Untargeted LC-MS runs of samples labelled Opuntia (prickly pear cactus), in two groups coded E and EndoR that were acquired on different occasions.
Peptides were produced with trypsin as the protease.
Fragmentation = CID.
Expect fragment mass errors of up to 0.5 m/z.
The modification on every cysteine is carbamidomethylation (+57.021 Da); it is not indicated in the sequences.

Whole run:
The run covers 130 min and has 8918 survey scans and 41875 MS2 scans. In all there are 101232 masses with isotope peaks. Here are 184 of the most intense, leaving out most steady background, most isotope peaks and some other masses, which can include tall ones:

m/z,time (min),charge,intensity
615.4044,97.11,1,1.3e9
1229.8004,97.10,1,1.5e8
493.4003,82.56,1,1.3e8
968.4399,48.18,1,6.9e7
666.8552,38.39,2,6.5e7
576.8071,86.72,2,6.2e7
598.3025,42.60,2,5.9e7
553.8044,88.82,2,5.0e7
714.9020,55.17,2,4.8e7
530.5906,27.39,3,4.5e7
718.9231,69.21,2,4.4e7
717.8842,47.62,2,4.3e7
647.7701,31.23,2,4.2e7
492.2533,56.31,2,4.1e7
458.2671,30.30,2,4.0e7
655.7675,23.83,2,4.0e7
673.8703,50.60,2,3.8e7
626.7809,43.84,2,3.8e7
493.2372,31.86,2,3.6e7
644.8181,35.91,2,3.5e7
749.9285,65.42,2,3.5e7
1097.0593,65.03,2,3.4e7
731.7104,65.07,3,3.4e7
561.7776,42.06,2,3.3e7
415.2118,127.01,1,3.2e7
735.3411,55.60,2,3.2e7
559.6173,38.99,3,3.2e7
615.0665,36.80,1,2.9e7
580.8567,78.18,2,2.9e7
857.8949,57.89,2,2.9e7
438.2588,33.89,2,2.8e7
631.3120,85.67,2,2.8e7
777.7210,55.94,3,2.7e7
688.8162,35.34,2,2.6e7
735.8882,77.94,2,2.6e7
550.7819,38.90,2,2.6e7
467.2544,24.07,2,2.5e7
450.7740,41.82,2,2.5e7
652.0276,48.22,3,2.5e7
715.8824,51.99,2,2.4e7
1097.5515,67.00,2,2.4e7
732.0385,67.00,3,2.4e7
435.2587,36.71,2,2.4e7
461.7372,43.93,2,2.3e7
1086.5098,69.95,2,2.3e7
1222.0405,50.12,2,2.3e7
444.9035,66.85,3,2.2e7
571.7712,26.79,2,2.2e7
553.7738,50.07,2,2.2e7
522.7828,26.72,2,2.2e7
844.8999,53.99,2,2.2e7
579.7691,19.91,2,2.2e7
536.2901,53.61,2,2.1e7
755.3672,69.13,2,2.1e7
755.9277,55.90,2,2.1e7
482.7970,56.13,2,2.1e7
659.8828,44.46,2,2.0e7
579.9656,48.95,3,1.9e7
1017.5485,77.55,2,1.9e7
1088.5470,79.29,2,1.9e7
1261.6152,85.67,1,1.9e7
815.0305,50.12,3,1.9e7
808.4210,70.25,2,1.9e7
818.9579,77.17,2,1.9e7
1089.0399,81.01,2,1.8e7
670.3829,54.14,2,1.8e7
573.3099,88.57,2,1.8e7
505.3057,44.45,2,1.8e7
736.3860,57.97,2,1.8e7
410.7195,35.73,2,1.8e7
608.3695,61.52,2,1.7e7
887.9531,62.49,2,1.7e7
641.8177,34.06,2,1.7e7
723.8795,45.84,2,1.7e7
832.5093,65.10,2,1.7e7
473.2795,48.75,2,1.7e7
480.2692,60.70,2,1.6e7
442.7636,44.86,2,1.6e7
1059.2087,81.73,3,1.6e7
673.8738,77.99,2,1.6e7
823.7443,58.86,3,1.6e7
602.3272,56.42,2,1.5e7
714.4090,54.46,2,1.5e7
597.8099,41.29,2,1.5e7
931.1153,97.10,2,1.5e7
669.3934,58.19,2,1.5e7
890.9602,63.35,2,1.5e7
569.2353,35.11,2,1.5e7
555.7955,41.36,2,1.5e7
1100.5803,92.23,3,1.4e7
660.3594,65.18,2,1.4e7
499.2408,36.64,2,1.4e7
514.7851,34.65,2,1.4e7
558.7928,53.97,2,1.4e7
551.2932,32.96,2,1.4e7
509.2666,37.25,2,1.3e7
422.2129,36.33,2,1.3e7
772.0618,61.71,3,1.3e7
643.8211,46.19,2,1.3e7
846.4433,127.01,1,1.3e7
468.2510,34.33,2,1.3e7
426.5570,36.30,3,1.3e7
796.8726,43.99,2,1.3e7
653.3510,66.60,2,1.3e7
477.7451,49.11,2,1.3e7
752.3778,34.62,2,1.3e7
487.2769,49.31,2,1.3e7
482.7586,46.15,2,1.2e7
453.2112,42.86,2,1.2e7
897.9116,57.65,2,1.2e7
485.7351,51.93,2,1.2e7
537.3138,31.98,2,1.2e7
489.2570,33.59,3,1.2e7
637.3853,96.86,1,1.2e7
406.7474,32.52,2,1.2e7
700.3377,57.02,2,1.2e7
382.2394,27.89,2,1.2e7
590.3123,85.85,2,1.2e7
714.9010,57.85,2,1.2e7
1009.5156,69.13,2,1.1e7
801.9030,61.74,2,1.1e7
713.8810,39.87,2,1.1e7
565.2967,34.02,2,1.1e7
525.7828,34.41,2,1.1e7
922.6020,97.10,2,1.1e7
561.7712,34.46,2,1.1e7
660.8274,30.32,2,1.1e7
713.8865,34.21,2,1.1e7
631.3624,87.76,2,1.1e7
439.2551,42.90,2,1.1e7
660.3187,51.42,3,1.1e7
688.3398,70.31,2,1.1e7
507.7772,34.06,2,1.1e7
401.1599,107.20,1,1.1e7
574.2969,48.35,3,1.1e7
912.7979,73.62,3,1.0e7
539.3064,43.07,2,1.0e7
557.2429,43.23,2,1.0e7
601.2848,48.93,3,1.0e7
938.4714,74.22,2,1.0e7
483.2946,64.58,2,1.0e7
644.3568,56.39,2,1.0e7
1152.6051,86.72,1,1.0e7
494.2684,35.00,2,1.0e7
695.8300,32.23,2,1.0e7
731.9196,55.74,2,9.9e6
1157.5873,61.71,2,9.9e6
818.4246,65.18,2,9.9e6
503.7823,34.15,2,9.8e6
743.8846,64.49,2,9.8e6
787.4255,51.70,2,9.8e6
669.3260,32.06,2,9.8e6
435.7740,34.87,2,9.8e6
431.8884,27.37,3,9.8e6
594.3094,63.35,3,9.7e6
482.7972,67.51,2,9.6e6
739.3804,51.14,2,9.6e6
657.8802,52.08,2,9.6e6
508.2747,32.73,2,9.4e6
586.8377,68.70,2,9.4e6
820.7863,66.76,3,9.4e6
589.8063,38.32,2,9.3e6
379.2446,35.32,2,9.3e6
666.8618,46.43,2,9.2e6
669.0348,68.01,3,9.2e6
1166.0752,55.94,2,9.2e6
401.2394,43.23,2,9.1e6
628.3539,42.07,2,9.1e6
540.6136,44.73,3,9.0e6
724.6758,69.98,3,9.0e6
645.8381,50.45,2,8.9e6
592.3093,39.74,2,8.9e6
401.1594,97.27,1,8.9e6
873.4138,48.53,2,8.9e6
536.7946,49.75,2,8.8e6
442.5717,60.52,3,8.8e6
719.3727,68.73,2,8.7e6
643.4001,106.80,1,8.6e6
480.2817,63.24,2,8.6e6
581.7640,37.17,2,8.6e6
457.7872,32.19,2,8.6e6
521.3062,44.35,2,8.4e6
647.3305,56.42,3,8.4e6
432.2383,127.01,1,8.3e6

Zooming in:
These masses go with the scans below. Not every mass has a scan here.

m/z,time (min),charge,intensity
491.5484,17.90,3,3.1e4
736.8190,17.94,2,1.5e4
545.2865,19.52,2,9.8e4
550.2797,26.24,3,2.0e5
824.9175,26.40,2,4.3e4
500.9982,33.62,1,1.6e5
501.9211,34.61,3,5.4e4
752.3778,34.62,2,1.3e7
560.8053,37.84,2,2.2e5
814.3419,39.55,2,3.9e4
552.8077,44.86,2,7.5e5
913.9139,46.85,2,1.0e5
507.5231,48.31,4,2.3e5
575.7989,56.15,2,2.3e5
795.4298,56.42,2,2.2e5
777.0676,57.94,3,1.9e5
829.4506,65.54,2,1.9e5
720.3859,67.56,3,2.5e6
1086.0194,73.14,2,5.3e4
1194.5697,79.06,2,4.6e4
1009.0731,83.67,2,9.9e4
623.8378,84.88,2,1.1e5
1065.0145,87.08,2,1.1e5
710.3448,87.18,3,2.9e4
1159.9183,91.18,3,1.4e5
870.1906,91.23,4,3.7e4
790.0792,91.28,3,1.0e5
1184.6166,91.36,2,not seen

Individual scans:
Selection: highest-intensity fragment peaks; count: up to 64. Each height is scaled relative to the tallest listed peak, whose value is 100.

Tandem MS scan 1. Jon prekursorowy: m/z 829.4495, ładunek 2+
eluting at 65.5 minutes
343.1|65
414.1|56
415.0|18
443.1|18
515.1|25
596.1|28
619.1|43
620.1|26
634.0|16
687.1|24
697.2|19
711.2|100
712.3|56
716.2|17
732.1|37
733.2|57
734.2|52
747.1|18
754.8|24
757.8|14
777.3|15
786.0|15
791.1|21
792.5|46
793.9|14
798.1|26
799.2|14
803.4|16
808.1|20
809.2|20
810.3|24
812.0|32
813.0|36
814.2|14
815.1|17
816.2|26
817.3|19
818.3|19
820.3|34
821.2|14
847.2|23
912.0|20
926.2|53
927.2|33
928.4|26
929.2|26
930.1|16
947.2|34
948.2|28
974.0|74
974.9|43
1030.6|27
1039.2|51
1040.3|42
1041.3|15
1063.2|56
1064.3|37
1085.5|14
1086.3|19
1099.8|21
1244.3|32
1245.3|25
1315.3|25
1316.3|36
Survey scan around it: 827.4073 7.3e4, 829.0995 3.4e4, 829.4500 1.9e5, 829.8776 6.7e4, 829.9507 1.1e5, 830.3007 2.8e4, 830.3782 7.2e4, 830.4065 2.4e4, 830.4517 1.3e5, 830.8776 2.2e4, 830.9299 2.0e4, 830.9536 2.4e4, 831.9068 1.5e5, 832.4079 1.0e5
Fragment matches: y3 at 343.1, y4 at 414.1, y4+i at 415.0, y6-H2O at 596.1, b5 at 619.1, y7 at 711.2, y7+i at 712.3, b6 at 732.1, y8-NH3 at 808.1, b7-H2O at 815.1, b7-NH3 at 816.2, precursor-H2O^2 at 820.3, y9 at 926.2, y9+i at 927.2, b8 at 947.2, y10 at 1039.2, y10+i at 1040.3, b11 at 1244.3, b11+i at 1245.3, b12 at 1315.3
Ranking: {"DYINIITNPSLAPAR": "very likely"}

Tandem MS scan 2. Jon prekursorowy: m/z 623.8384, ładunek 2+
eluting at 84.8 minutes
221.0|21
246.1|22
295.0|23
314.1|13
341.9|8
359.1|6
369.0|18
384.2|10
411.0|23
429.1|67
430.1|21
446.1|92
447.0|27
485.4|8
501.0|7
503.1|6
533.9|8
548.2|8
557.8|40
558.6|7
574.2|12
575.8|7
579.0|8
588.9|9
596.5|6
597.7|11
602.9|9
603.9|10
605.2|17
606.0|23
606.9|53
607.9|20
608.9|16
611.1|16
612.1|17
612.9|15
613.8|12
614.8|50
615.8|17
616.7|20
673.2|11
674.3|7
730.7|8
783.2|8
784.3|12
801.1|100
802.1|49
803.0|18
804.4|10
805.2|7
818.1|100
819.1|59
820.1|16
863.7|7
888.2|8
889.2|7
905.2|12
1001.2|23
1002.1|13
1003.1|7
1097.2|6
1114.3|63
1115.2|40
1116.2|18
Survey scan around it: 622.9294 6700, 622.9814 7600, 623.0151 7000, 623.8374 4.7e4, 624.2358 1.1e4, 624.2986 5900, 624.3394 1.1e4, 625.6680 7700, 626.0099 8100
Fragment matches: y2 at 246.1, a3 at 314.1, b3 at 341.9, y3 at 359.1, b4-H2O at 411.0, b4 at 429.1, b4+i at 430.1, y4 at 446.1, y4+i at 447.0, y5 at 574.2, precursor-H2O^2 at 614.8, b6 at 673.2, b7-H2O at 783.2, b7-NH3 at 784.3, b7 at 801.1, b7+i at 802.1, y7 at 818.1, y7+i at 819.1, y8 at 905.2, b9 at 1001.2, b9+i at 1002.1, b10-NH3 at 1097.2, b10 at 1114.3, b10+i at 1115.2
Ranking: {"IDLSPFQSLIN": "near certain"}

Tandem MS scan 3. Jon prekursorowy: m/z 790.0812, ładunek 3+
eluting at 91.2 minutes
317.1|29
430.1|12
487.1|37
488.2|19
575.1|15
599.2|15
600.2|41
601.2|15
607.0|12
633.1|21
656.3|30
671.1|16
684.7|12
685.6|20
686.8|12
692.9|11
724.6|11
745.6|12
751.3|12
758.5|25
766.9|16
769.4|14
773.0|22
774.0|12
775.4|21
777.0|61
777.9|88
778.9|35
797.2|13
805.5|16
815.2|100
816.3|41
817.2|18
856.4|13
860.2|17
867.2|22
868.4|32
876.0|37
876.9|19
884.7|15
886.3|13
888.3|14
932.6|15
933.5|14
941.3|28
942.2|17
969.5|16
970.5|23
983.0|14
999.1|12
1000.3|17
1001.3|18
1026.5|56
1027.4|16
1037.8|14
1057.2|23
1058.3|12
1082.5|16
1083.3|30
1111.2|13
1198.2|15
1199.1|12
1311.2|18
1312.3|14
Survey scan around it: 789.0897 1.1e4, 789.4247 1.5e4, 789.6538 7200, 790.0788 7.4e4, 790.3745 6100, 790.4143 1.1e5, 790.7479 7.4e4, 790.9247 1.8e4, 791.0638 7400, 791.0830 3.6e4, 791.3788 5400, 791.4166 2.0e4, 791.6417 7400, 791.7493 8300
Fragment matches: y3 at 317.1, y4 at 430.1, y5 at 487.1, y6 at 600.2, y6+i at 601.2, b5 at 633.1, b11^2 at 656.3, y7 at 671.1, b12^2 at 684.7, y15^2 at 685.6, y16^2 at 751.3, y8 at 758.5, b14^2 at 777.0, b15^2 at 805.5, y9 at 815.2, y9+i at 816.3, b7 at 867.2, y18^2 at 868.4, b17-H2O^2 at 876.0, b17^2 at 884.7, y10 at 886.3, b18^2 at 941.3, y11 at 1000.3, b20^2 at 1026.5, y12 at 1057.2, y12+i at 1058.3, b22^2 at 1111.2, b10 at 1198.2, b10+i at 1199.1
Ranking: {"LYQVEYAMEAIGNAGSAIGILGK": "near certain"}

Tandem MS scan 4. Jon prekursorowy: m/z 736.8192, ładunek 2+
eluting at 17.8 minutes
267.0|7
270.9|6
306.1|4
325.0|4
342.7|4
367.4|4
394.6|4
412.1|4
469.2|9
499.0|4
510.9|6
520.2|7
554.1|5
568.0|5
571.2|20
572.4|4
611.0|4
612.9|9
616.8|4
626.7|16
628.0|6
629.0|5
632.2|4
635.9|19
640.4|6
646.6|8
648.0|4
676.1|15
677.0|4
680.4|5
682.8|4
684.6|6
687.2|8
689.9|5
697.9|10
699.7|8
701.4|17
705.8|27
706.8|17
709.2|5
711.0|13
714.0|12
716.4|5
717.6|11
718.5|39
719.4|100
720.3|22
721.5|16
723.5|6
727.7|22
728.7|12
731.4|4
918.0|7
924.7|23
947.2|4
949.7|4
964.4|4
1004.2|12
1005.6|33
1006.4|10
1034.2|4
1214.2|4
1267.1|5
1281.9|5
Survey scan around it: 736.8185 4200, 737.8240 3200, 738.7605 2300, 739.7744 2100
Fragment matches: b4 at 469.2, y5 at 510.9, y6 at 568.0, y11^2 at 571.2, b6 at 612.9, y12^2 at 635.9, y7-NH3 or a7 at 714.0, precursor-H2O^2 at 727.7, y9 at 947.2, y10 at 1004.2
Ranking: {"TTEHGSEYGSGYGK": "near certain"}

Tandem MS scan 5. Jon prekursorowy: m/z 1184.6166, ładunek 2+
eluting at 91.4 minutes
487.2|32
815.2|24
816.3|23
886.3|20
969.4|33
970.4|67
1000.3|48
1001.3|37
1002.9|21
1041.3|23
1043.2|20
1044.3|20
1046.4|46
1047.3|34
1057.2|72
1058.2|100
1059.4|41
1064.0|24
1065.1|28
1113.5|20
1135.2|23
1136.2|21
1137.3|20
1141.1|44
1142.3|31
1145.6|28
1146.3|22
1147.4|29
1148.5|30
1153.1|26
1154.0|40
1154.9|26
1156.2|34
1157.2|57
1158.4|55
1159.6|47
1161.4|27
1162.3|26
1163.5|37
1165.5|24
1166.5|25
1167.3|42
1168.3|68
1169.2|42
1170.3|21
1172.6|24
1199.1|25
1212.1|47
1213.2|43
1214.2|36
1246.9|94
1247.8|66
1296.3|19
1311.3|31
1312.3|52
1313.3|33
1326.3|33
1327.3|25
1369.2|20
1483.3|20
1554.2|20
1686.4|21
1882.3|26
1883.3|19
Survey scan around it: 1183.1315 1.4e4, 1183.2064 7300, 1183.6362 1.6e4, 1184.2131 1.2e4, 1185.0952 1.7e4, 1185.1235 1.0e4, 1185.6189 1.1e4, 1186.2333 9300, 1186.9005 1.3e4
The same neutral mass as scan 3, in a different charge state and at about the same time. The peaks in common include that scan's y9, y10 and y11.
Fragment matches: y5 or b4-NH3 at 487.2, y9 at 815.2, y10 at 886.3, y11 at 1000.3, y11+i at 1001.3
Ranking: {"LYQVEYAMEAIGNAGSAIGILGK": "very likely"}

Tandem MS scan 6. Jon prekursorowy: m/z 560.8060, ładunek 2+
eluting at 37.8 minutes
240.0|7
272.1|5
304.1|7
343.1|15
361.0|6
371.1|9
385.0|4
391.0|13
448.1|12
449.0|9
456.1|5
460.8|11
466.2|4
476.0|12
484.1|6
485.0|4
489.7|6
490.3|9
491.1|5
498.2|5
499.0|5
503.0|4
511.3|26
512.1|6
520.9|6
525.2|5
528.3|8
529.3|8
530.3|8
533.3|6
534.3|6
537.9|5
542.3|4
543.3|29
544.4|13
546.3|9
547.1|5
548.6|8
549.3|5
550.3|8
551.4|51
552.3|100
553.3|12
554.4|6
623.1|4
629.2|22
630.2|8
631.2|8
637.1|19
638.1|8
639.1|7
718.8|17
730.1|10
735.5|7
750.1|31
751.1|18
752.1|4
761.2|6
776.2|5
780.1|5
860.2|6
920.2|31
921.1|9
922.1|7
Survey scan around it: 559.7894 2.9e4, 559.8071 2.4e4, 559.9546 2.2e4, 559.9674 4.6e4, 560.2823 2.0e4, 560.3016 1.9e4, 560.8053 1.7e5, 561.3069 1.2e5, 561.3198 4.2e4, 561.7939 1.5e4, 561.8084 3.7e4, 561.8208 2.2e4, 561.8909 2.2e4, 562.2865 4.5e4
Fragment matches: b3-H2O at 240.0, y2 at 304.1, a4 at 343.1, b4 at 371.1, y3 at 391.0, y8^2 at 460.8, b5-H2O at 466.2, b5 at 484.1, y4 at 490.3, y9^2 at 511.3, precursor-H2O^2 at 551.4, b6 at 631.2, y5 at 637.1, y5+i at 638.1, b7 at 730.1, y6 at 750.1, y6+i at 751.1, y8 at 920.2, y8+i at 921.1
Ranking: {"VTGLIM[+15.9949]VSER": "near certain"}

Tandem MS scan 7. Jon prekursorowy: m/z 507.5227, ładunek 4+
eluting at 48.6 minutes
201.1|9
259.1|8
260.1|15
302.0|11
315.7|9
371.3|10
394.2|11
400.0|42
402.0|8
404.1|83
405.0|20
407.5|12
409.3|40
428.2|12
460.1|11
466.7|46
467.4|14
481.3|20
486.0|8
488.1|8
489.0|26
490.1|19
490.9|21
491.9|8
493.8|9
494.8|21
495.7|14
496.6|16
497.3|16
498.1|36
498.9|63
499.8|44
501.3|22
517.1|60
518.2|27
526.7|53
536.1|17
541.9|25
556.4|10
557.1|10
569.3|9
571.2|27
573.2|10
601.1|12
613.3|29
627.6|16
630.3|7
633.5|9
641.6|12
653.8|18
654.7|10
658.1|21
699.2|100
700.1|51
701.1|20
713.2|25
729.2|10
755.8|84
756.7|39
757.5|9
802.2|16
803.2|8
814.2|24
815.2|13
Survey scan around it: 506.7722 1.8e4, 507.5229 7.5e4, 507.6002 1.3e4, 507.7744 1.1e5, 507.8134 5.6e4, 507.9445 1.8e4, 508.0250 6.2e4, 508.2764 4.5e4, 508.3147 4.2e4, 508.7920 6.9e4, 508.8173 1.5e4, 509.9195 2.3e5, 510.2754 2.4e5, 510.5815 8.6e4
Fragment matches: b3-H2O at 394.2, y8^2 at 402.0, y4 at 404.1, y4+i at 405.0, b10^3 at 409.3, b12^3 at 466.7, y5 at 517.1, y5+i at 518.2, y6 at 630.3, b12^2 at 699.2, b13^2 at 755.8
Ranking: {"KPWAHEHEPIGDLLSAVK": "likely", "KPWAHEHEPLGDLLSAVK": "long shot"}

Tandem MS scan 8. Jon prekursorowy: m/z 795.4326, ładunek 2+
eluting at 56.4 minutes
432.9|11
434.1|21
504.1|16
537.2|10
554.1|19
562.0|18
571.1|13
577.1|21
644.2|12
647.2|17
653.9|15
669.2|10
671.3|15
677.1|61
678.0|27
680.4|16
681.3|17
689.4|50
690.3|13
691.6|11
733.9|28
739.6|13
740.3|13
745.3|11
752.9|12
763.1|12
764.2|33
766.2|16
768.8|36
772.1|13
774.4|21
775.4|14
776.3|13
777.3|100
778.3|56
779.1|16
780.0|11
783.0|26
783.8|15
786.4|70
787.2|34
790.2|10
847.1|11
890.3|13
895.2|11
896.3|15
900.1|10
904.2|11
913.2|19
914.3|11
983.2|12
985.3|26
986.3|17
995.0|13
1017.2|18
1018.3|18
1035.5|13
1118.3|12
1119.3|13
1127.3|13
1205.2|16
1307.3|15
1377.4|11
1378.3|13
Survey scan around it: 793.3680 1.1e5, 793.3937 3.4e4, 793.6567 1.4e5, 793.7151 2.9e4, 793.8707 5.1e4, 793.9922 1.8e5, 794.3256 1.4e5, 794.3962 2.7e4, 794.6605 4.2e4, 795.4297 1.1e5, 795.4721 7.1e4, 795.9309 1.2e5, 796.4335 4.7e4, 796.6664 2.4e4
Fragment matches: y3 at 434.1, y4 at 562.0, y11^2 at 653.9, b7-H2O at 669.2, y5 at 677.1, y5+i at 678.0, y12^2 at 689.4, precursor-H2O^2 at 786.4, y6 at 790.2, b9-NH3 at 896.3, b9 at 913.2, b9+i at 914.3, y8 at 1017.2, y9 at 1118.3, y10 at 1205.2, y12 at 1377.4
Ranking: {"LVATSTNLIDQTWK": "near certain"}

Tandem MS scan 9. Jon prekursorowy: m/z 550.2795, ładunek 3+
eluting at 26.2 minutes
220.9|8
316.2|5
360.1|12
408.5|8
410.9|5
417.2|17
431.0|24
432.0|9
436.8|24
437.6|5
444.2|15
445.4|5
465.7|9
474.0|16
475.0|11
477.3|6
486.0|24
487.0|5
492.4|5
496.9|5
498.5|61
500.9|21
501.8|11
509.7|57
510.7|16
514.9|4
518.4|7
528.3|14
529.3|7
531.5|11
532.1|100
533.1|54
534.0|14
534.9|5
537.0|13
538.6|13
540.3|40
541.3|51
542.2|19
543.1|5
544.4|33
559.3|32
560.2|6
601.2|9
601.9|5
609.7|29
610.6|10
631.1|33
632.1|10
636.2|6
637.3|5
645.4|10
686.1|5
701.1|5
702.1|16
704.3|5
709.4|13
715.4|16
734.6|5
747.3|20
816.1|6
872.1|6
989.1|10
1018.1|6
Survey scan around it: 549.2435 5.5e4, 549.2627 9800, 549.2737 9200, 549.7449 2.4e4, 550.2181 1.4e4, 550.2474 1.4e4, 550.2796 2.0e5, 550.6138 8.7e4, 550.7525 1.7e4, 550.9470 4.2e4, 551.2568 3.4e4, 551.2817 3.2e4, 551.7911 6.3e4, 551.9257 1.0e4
Fragment matches: y6^2 at 316.2, y3 at 360.1, b7^2 at 417.2, y4 at 431.0, y4+i at 432.0, b4 at 444.2, b8^2 at 474.0, b9^2 at 509.7, y5 at 532.1, precursor-H2O^3 at 544.4, b10^2 at 559.3, b11^2 at 609.7, y6 at 631.1, y6+i at 632.1, b12-H2O^2 at 636.2, b12^2 at 645.4, b6 at 686.1, y7 at 702.1, b13^2 at 709.4
Ranking: {"KPM[+15.9949]ANQFNAVTAQGR": "near certain"}

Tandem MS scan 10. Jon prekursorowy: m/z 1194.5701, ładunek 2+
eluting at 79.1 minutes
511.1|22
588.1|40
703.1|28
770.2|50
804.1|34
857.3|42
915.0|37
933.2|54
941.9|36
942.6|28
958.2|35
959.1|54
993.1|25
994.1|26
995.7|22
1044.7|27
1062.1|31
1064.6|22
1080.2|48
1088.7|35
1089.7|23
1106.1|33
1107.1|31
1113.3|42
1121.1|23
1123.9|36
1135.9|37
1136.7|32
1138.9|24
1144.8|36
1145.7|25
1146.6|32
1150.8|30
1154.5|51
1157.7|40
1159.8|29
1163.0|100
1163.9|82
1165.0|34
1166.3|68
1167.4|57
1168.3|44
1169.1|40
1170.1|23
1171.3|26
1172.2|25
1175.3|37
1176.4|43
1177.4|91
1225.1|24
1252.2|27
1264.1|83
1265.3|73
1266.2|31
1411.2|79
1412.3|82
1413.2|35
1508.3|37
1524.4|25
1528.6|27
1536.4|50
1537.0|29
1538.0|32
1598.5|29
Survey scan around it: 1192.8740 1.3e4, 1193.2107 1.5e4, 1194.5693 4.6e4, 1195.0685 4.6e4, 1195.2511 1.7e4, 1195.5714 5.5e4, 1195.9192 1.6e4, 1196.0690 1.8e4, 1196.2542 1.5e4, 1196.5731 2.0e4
Fragment matches: b10 at 1064.6, y10 at 1225.1, y12 at 1411.2, y12+i at 1412.3, y13 at 1508.3
Ranking: {"CVGGEDFDPSVHCNRKLIGAR selected as M+1": "long shot", "RMTEANTMELFIAVTSADEMK": "long shot"}

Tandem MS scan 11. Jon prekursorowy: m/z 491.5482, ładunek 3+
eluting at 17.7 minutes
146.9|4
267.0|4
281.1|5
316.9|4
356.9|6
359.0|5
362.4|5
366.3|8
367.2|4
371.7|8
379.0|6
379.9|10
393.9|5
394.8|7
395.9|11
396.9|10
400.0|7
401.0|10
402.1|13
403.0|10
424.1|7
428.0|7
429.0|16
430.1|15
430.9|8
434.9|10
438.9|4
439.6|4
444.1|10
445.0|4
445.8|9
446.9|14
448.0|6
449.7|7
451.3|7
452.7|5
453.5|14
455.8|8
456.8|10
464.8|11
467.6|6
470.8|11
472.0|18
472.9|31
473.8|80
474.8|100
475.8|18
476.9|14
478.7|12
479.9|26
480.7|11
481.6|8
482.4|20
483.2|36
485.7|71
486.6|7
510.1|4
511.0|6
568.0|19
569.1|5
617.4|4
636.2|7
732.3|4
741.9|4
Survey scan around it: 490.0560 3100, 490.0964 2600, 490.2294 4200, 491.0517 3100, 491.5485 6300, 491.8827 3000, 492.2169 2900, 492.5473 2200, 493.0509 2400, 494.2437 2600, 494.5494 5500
Fragment matches: y7^2 at 366.3, b7^2 at 371.7, y4 at 424.1, b4-H2O at 451.3, b8^2 at 453.5, b9-H2O^2 at 472.9, precursor-H2O^3 at 485.7, y6 at 568.0, y6+i at 569.1
Ranking: {"TTEHGSEYGSGYGK": "near certain"}

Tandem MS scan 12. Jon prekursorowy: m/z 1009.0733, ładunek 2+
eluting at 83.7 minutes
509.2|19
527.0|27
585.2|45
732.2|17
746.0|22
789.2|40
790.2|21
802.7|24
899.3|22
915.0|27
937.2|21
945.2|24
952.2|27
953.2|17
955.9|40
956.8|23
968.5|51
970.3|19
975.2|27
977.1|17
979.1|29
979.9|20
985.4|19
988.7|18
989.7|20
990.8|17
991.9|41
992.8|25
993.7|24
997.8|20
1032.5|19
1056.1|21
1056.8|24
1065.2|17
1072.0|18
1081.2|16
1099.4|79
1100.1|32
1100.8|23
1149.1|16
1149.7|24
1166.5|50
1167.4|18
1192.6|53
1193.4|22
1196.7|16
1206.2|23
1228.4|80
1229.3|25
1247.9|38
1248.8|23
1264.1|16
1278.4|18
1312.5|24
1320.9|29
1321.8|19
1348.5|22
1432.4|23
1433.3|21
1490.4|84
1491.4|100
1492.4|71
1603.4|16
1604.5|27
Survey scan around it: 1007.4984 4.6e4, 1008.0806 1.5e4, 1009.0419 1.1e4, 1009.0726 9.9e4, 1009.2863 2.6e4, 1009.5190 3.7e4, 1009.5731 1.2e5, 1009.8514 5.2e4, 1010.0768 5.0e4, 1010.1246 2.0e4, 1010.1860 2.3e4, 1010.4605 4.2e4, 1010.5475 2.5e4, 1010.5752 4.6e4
Fragment matches: b6-H2O at 509.2, b6 at 527.0, y5 at 585.2, y6 at 732.2, y13^2 at 746.0, y7 at 789.2, y7+i at 790.2, b10 at 937.2, y8 at 952.2, y8+i at 953.2, b11 at 1065.2, b12 at 1228.4, b12+i at 1229.3, b14 at 1432.4, b14+i at 1433.3, y13 at 1490.4, y14 at 1603.4
Ranking: {"SAVGVLPLSLQYGFPIVEK": "toss-up"}

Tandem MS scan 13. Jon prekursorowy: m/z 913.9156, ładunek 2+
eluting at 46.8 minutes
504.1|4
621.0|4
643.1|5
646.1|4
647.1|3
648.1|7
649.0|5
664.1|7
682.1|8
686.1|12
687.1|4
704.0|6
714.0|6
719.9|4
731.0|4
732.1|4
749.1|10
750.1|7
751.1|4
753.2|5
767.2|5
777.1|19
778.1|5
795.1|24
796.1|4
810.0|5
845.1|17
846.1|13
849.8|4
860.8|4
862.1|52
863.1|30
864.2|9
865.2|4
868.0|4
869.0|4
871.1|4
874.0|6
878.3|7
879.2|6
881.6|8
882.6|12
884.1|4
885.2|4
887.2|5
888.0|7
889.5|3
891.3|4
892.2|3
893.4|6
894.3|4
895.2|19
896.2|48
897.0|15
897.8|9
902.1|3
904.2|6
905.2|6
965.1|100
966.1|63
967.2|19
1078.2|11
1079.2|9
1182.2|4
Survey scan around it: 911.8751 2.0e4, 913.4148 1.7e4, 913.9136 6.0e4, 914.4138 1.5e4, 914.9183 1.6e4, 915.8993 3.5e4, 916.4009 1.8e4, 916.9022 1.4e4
Fragment matches: b5 at 621.0, b6-H2O at 731.0, b6-NH3 at 732.1, b6 at 749.1, b7-NH3 at 845.1, b7 at 862.1, b7+i at 863.1, y9 at 965.1, y9+i at 966.1, y10 at 1078.2, y10+i at 1079.2
Ranking: {"VNEDYQIPSGDDYGVR": "very likely"}

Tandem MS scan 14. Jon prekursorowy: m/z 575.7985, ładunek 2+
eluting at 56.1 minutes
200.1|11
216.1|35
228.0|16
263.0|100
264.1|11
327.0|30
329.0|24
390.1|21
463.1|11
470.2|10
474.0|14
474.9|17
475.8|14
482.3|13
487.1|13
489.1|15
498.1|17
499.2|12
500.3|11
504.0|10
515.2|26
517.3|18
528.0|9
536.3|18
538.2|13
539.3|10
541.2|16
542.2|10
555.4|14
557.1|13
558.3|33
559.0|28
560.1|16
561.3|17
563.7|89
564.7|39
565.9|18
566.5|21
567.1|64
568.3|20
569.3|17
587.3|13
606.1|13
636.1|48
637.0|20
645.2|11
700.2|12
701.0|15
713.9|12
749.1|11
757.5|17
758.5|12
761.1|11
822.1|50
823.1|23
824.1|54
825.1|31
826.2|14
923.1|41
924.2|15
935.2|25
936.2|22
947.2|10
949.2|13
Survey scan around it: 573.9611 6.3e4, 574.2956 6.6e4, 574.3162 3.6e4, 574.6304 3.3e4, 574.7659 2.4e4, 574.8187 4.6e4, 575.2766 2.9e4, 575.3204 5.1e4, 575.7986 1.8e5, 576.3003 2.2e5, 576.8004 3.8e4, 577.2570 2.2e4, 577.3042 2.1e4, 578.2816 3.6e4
Fragment matches: b2 at 216.1, b3 at 329.0, y4 at 390.1, a4 at 487.1, y5 at 489.1, b4-NH3 at 498.1, b4 at 515.2, precursor-H2O^2 at 566.5, y6 at 636.1, y6+i at 637.0, b5-NH3 at 645.2, b6 at 761.1, y7 at 822.1, y7+i at 823.1, y8 at 935.2, b8 at 947.2
Ranking: {"TNLWFVGEGK": "very likely", "TNLWFIGDGK": "long shot"}

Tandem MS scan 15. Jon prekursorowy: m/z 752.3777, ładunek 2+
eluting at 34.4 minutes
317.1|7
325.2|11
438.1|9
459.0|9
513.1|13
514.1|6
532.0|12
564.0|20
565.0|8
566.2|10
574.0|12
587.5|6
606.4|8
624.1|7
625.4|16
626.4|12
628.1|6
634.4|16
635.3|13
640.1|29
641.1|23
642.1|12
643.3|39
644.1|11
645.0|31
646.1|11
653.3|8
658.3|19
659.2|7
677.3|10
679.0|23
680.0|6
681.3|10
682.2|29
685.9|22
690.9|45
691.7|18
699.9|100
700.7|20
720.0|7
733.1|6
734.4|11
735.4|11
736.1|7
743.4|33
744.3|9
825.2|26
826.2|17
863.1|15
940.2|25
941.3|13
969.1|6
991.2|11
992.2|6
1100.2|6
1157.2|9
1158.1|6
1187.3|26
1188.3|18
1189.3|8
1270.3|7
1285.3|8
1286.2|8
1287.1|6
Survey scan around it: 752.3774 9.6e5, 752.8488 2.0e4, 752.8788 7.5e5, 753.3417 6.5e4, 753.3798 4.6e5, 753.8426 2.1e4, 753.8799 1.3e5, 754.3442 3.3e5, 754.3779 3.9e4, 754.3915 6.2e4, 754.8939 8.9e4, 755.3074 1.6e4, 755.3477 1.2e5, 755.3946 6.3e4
Fragment matches: b3 at 317.1, b5 at 513.1, b5+i at 514.1, y5 at 564.0, y5+i at 565.0, b6-NH3 at 624.1, b6 at 641.1, b6+i at 642.1, b12^2 at 643.3, y12^2 at 658.3, y6 at 679.0, y6+i at 680.0, b13^2 at 699.9, y7-NH3 at 733.1, precursor-H2O^2 at 743.4, b8 at 825.2, b8+i at 826.2, y8 at 863.1, b9 at 940.2, b9+i at 941.3, y9 at 991.2, y9+i at 992.2, b10 at 1100.2, b11 at 1157.2, b11+i at 1158.1, y11 at 1187.3, y11+i at 1188.3, b12 at 1285.3, b12+i at 1286.2
Ranking: {"TSKPVQIADCGQLS": "near certain"}

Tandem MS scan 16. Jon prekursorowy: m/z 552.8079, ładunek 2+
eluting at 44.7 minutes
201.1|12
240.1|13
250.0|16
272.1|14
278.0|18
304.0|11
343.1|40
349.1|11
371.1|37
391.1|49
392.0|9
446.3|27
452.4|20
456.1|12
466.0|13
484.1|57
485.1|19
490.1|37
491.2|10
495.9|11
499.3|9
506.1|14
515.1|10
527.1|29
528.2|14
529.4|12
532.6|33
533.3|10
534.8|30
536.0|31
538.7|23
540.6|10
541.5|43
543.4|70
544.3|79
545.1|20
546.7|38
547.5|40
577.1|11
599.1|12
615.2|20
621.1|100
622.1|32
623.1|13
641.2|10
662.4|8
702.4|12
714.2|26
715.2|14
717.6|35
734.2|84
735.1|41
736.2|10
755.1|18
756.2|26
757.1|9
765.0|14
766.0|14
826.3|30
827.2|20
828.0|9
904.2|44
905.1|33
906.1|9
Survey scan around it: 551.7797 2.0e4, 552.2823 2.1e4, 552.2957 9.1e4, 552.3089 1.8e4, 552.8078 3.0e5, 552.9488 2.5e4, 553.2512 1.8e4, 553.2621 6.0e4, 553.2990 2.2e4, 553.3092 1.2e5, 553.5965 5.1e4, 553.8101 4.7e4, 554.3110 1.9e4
Relative to scan 6, this peptide measures about 16.00 Da lighter. Recurring here: scan 6's b4, b5, y2, y3 and y4. Shifted by that mass: scan 6's b6 to 615.2, b7 to 714.2, y5 to 621.1, y6 to 734.2, y8 to 904.2.
Fragment matches: b2 at 201.1, y2 at 304.0, b4 at 371.1, y3 at 391.1, y3+i at 392.0, b5 at 484.1, b5+i at 485.1, y4 at 490.1, y4+i at 491.2, precursor-H2O^2 at 543.4, b6 at 615.2, y5 at 621.1, y5+i at 622.1, b7 at 714.2, b7+i at 715.2, y6 at 734.2, y6+i at 735.1, y8 at 904.2
Ranking: {"VTGLIMVSER": "near certain"}

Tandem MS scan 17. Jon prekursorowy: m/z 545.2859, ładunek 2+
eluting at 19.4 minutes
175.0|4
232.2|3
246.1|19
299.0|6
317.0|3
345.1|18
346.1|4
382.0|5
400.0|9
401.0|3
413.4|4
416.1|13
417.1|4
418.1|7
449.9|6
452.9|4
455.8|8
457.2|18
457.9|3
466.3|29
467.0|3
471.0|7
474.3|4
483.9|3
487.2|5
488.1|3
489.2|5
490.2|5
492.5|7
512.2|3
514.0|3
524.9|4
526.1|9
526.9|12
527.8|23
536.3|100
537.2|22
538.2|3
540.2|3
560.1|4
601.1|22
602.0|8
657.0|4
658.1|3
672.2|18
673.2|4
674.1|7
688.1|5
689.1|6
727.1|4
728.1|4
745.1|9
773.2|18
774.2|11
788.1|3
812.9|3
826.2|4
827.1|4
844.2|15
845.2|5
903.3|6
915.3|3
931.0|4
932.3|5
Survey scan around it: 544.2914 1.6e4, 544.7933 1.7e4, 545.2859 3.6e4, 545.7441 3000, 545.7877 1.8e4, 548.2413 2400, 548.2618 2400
Fragment matches: y1 at 175.0, y2 or b3 at 246.1, b4-H2O at 299.0, b4 at 317.0, y3 at 345.1, b5-H2O at 400.0, b5-H2O+i at 401.0, y4 at 416.1, y4+i at 417.1, b5 at 418.1, y10-H2O^2 at 457.2, y10^2 at 466.3, b6-H2O at 471.0, y5 at 487.2, b6 at 489.2, precursor-H2O^2 at 536.3, y6 at 601.1, y6+i at 602.0, b8-NH3 at 657.0, y7 at 672.2, y7+i at 673.2, b8 at 674.1, b9-H2O at 727.1, b9 at 745.1, y8 at 773.2, y8+i at 774.2, b10 or y9 at 844.2, b11 at 915.3
Ranking: {"SASATANAAVAR": "near certain"}

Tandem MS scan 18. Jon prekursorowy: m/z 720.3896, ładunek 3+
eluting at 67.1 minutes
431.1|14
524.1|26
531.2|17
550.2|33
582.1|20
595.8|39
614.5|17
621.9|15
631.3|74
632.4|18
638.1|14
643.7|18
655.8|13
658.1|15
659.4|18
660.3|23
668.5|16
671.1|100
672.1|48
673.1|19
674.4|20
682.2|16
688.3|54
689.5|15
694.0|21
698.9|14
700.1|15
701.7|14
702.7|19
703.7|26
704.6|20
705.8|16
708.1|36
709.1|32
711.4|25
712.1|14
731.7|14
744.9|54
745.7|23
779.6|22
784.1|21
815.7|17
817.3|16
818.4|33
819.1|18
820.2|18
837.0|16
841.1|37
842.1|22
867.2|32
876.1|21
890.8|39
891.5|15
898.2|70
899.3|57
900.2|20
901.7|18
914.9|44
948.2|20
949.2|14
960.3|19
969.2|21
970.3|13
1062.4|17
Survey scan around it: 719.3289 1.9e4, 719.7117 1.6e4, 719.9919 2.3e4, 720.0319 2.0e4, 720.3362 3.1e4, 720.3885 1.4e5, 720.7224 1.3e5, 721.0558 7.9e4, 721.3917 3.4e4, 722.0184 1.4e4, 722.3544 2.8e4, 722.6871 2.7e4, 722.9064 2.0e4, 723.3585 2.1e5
Fragment matches: y4 at 524.1, b11^2 at 531.2, y10^2 at 550.2, b12^2 at 595.8, b13^2 at 631.3, y12^2 at 655.8, y5 at 671.1, y5+i at 672.1, b15^2 at 688.3, b16^2 at 744.9, y6 at 784.1, b17^2 at 818.4, y7 at 841.1, y7+i at 842.1, b18^2 at 876.1, y8 at 898.2, b10 or b19-H2O^2 at 948.2, y9 at 969.2, y9+i at 970.3
Ranking: {"LKPIGDAGPVIEAGGIFDYAR": "near certain"}

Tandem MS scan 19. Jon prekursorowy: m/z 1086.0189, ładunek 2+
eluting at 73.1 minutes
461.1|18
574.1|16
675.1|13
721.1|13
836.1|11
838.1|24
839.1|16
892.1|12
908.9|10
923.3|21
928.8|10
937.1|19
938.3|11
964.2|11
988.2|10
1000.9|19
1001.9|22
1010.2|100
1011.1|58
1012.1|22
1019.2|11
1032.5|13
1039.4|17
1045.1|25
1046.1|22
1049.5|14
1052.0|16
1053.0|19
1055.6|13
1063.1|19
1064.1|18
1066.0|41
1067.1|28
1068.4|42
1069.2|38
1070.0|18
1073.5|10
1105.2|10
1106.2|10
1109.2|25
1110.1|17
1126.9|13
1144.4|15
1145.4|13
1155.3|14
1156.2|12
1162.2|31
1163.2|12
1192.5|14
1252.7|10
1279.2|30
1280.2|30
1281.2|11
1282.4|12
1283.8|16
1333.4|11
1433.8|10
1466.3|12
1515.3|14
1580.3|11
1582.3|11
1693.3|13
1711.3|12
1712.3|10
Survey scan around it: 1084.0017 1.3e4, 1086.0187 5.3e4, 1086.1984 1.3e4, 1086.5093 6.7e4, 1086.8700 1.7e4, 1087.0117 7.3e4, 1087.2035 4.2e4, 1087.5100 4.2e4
Fragment matches: y6 at 675.1, y7 at 838.1, y7+i at 839.1, b8 at 892.1, y16^2 at 928.8, y8 at 937.1, y8+i at 938.3, b9-H2O at 988.2, y9 at 1066.0, y9+i at 1067.1, b10 at 1105.2, y11 at 1279.2, b12 at 1333.4, y14 at 1580.3
Ranking: {"AGWYLDSVNVEVYEDNGLK": "likely"}

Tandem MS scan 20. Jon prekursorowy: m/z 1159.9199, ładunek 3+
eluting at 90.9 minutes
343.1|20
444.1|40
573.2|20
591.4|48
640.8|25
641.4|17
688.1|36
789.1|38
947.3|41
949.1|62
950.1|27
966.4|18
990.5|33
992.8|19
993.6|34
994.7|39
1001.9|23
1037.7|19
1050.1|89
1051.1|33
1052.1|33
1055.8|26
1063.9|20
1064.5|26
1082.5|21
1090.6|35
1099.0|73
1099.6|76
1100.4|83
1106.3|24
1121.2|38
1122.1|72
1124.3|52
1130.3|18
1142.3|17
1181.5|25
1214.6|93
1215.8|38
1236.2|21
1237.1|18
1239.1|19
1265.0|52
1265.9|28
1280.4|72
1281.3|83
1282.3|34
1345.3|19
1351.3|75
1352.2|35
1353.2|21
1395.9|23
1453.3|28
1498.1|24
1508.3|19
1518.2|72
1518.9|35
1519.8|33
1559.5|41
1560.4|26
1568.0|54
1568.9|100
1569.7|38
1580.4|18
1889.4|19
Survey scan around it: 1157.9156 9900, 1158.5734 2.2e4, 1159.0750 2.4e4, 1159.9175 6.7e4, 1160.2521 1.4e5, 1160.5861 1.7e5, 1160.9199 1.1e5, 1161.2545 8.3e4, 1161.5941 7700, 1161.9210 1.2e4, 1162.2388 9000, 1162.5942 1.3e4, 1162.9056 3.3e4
Fragment matches: y3 at 343.1, y4 at 444.1, b5 or y5 at 573.2, b11^2 at 591.4, b12^2 at 640.8, y6 at 688.1, y7 at 789.1, b18^2 at 947.3, y8 at 949.1, y8+i at 950.1, b9-NH3 at 966.4, b19^2 at 990.5, y17-NH3^2 or y17-H2O^2 at 992.8, y17^2 at 1001.9, y9 at 1050.1, y9+i at 1051.1, b20^2 at 1063.9, b10 at 1082.5, y19^2 at 1099.6, b21^2 at 1121.2, b11 at 1181.5, b22^2 at 1214.6, y10 at 1236.2, y10+i at 1237.1, y22-H2O^2 at 1239.1, b23^2 at 1265.0, b12 at 1280.4, b24^2 at 1345.3, y11 at 1351.3, y11+i at 1352.2, y26^2 or b26^2 at 1453.3, b27^2 at 1518.2, b28^2 at 1568.0
Ranking: {"YRPGVPILSVVVPVLSTDSFDWTCTDETPAR": "near certain"}

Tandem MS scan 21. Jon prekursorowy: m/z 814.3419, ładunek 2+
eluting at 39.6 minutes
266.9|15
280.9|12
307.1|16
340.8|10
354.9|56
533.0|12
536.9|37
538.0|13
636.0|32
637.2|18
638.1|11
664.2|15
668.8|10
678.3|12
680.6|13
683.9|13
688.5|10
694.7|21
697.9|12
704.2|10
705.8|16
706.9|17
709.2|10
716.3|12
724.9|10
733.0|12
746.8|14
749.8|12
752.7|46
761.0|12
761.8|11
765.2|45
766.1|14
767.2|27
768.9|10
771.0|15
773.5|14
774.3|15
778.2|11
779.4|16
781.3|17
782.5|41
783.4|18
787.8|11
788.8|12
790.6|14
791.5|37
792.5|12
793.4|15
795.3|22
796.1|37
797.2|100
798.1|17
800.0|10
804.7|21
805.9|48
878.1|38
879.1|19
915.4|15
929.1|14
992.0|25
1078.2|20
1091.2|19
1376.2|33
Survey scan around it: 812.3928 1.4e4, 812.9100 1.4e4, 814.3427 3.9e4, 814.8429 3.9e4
Fragment matches: y2 at 307.1, b5-NH3 at 533.0, y4 at 536.9, y4+i at 538.0, y5 at 636.0, y12^2 at 705.8, b7-NH3 at 733.0, y6 at 765.2, y6+i at 766.1, y7 at 878.1, y7+i at 879.1, y9 at 1078.2, b10 at 1091.2
Ranking: {"CGNM[+15.9949]ASILEVDDCK": "near certain"}

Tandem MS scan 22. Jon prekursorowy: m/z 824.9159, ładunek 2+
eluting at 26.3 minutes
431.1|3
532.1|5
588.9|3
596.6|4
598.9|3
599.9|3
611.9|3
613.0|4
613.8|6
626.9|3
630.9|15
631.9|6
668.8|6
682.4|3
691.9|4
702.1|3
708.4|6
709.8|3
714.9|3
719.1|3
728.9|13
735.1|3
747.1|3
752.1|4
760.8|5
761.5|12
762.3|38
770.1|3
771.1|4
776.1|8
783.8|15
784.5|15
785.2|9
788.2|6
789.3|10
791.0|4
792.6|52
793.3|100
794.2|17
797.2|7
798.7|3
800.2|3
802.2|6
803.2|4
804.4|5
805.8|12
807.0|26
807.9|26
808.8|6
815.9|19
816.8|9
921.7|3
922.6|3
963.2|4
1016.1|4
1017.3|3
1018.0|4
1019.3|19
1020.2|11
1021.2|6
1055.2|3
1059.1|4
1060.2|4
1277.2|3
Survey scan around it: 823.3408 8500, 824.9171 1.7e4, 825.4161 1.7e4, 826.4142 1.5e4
Fragment matches: precursor-H2O^2 at 815.9
Ranking: {"KPM[+15.9949]ANQFNAVTAQGR": "very likely"}

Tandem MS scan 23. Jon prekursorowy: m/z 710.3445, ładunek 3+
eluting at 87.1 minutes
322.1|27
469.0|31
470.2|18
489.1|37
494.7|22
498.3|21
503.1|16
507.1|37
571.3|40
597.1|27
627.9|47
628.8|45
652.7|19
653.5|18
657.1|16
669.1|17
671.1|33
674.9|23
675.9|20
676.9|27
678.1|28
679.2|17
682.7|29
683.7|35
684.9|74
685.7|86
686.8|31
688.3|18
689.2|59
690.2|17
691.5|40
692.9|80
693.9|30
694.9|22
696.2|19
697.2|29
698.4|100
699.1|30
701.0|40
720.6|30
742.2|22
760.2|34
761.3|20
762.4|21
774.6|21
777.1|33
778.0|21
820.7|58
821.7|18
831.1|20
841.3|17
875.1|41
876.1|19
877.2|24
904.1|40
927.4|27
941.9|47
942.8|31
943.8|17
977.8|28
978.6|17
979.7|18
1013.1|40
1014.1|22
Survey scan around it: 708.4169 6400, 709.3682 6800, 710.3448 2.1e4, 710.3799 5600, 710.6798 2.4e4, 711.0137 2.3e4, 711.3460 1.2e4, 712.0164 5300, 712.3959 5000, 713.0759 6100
Fragment matches: y2 at 322.1, y3 at 469.0, b4 at 489.1, b9^2 at 494.7, y9^2 at 571.3, y4 at 597.1, y10^2 at 627.9, y11^2 at 685.7, b6 at 689.2, b6+i at 690.2, y12^2 at 720.6, b7-H2O at 742.2, b7 at 760.2, b7+i at 761.3, y13^2 at 777.1, y14^2 at 820.7, b15^2 at 831.1, y6 at 841.3, b8 at 875.1, b8+i at 876.1, y15^2 at 877.2, b16^2 at 904.1, y16^2 at 941.9, b17^2 at 977.8, y8 at 1013.1, y8+i at 1014.1
Ranking: {"VFEISLADLQGDEDQFFR": "near certain"}

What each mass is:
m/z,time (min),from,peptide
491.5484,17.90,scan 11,TTEHGSEYGSGYGK
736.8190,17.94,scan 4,TTEHGSEYGSGYGK
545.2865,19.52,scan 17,SASATANAAVAR
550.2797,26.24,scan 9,KPM[+15.9949]ANQFNAVTAQGR
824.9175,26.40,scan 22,KPM[+15.9949]ANQFNAVTAQGR
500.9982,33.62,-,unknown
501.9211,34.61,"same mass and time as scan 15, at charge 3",TSKPVQIADCGQLS
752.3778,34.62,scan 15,TSKPVQIADCGQLS
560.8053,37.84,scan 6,VTGLIM[+15.9949]VSER
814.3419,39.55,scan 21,CGNM[+15.9949]ASILEVDDCK
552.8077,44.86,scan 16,VTGLIMVSER
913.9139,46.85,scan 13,VNEDYQIPSGDDYGVR
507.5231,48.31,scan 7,KPWAHEHEPIGDLLSAVK (I or L uncertain)
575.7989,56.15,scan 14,TNLWFVGEGK
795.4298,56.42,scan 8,LVATSTNLIDQTWK
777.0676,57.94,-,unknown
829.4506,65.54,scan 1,DYINIITNPSLAPAR
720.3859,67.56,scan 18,LKPIGDAGPVIEAGGIFDYAR
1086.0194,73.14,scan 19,AGWYLDSVNVEVYEDNGLK (uncertain)
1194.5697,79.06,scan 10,CVGGEDFDPSVHCNRKLIGAR selected as M+1 (only a guess)
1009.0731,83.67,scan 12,SAVGVLPLSLQYGFPIVEK (only a guess)
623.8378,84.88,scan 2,IDLSPFQSLIN
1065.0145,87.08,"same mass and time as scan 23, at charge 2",VFEISLADLQGDEDQFFR
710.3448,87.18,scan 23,VFEISLADLQGDEDQFFR
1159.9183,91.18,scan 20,YRPGVPILSVVVPVLSTDSFDWTCTDETPAR
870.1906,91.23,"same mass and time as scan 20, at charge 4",YRPGVPILSVVVPVLSTDSFDWTCTDETPAR
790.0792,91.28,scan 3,LYQVEYAMEAIGNAGSAIGILGK
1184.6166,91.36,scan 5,LYQVEYAMEAIGNAGSAIGILGK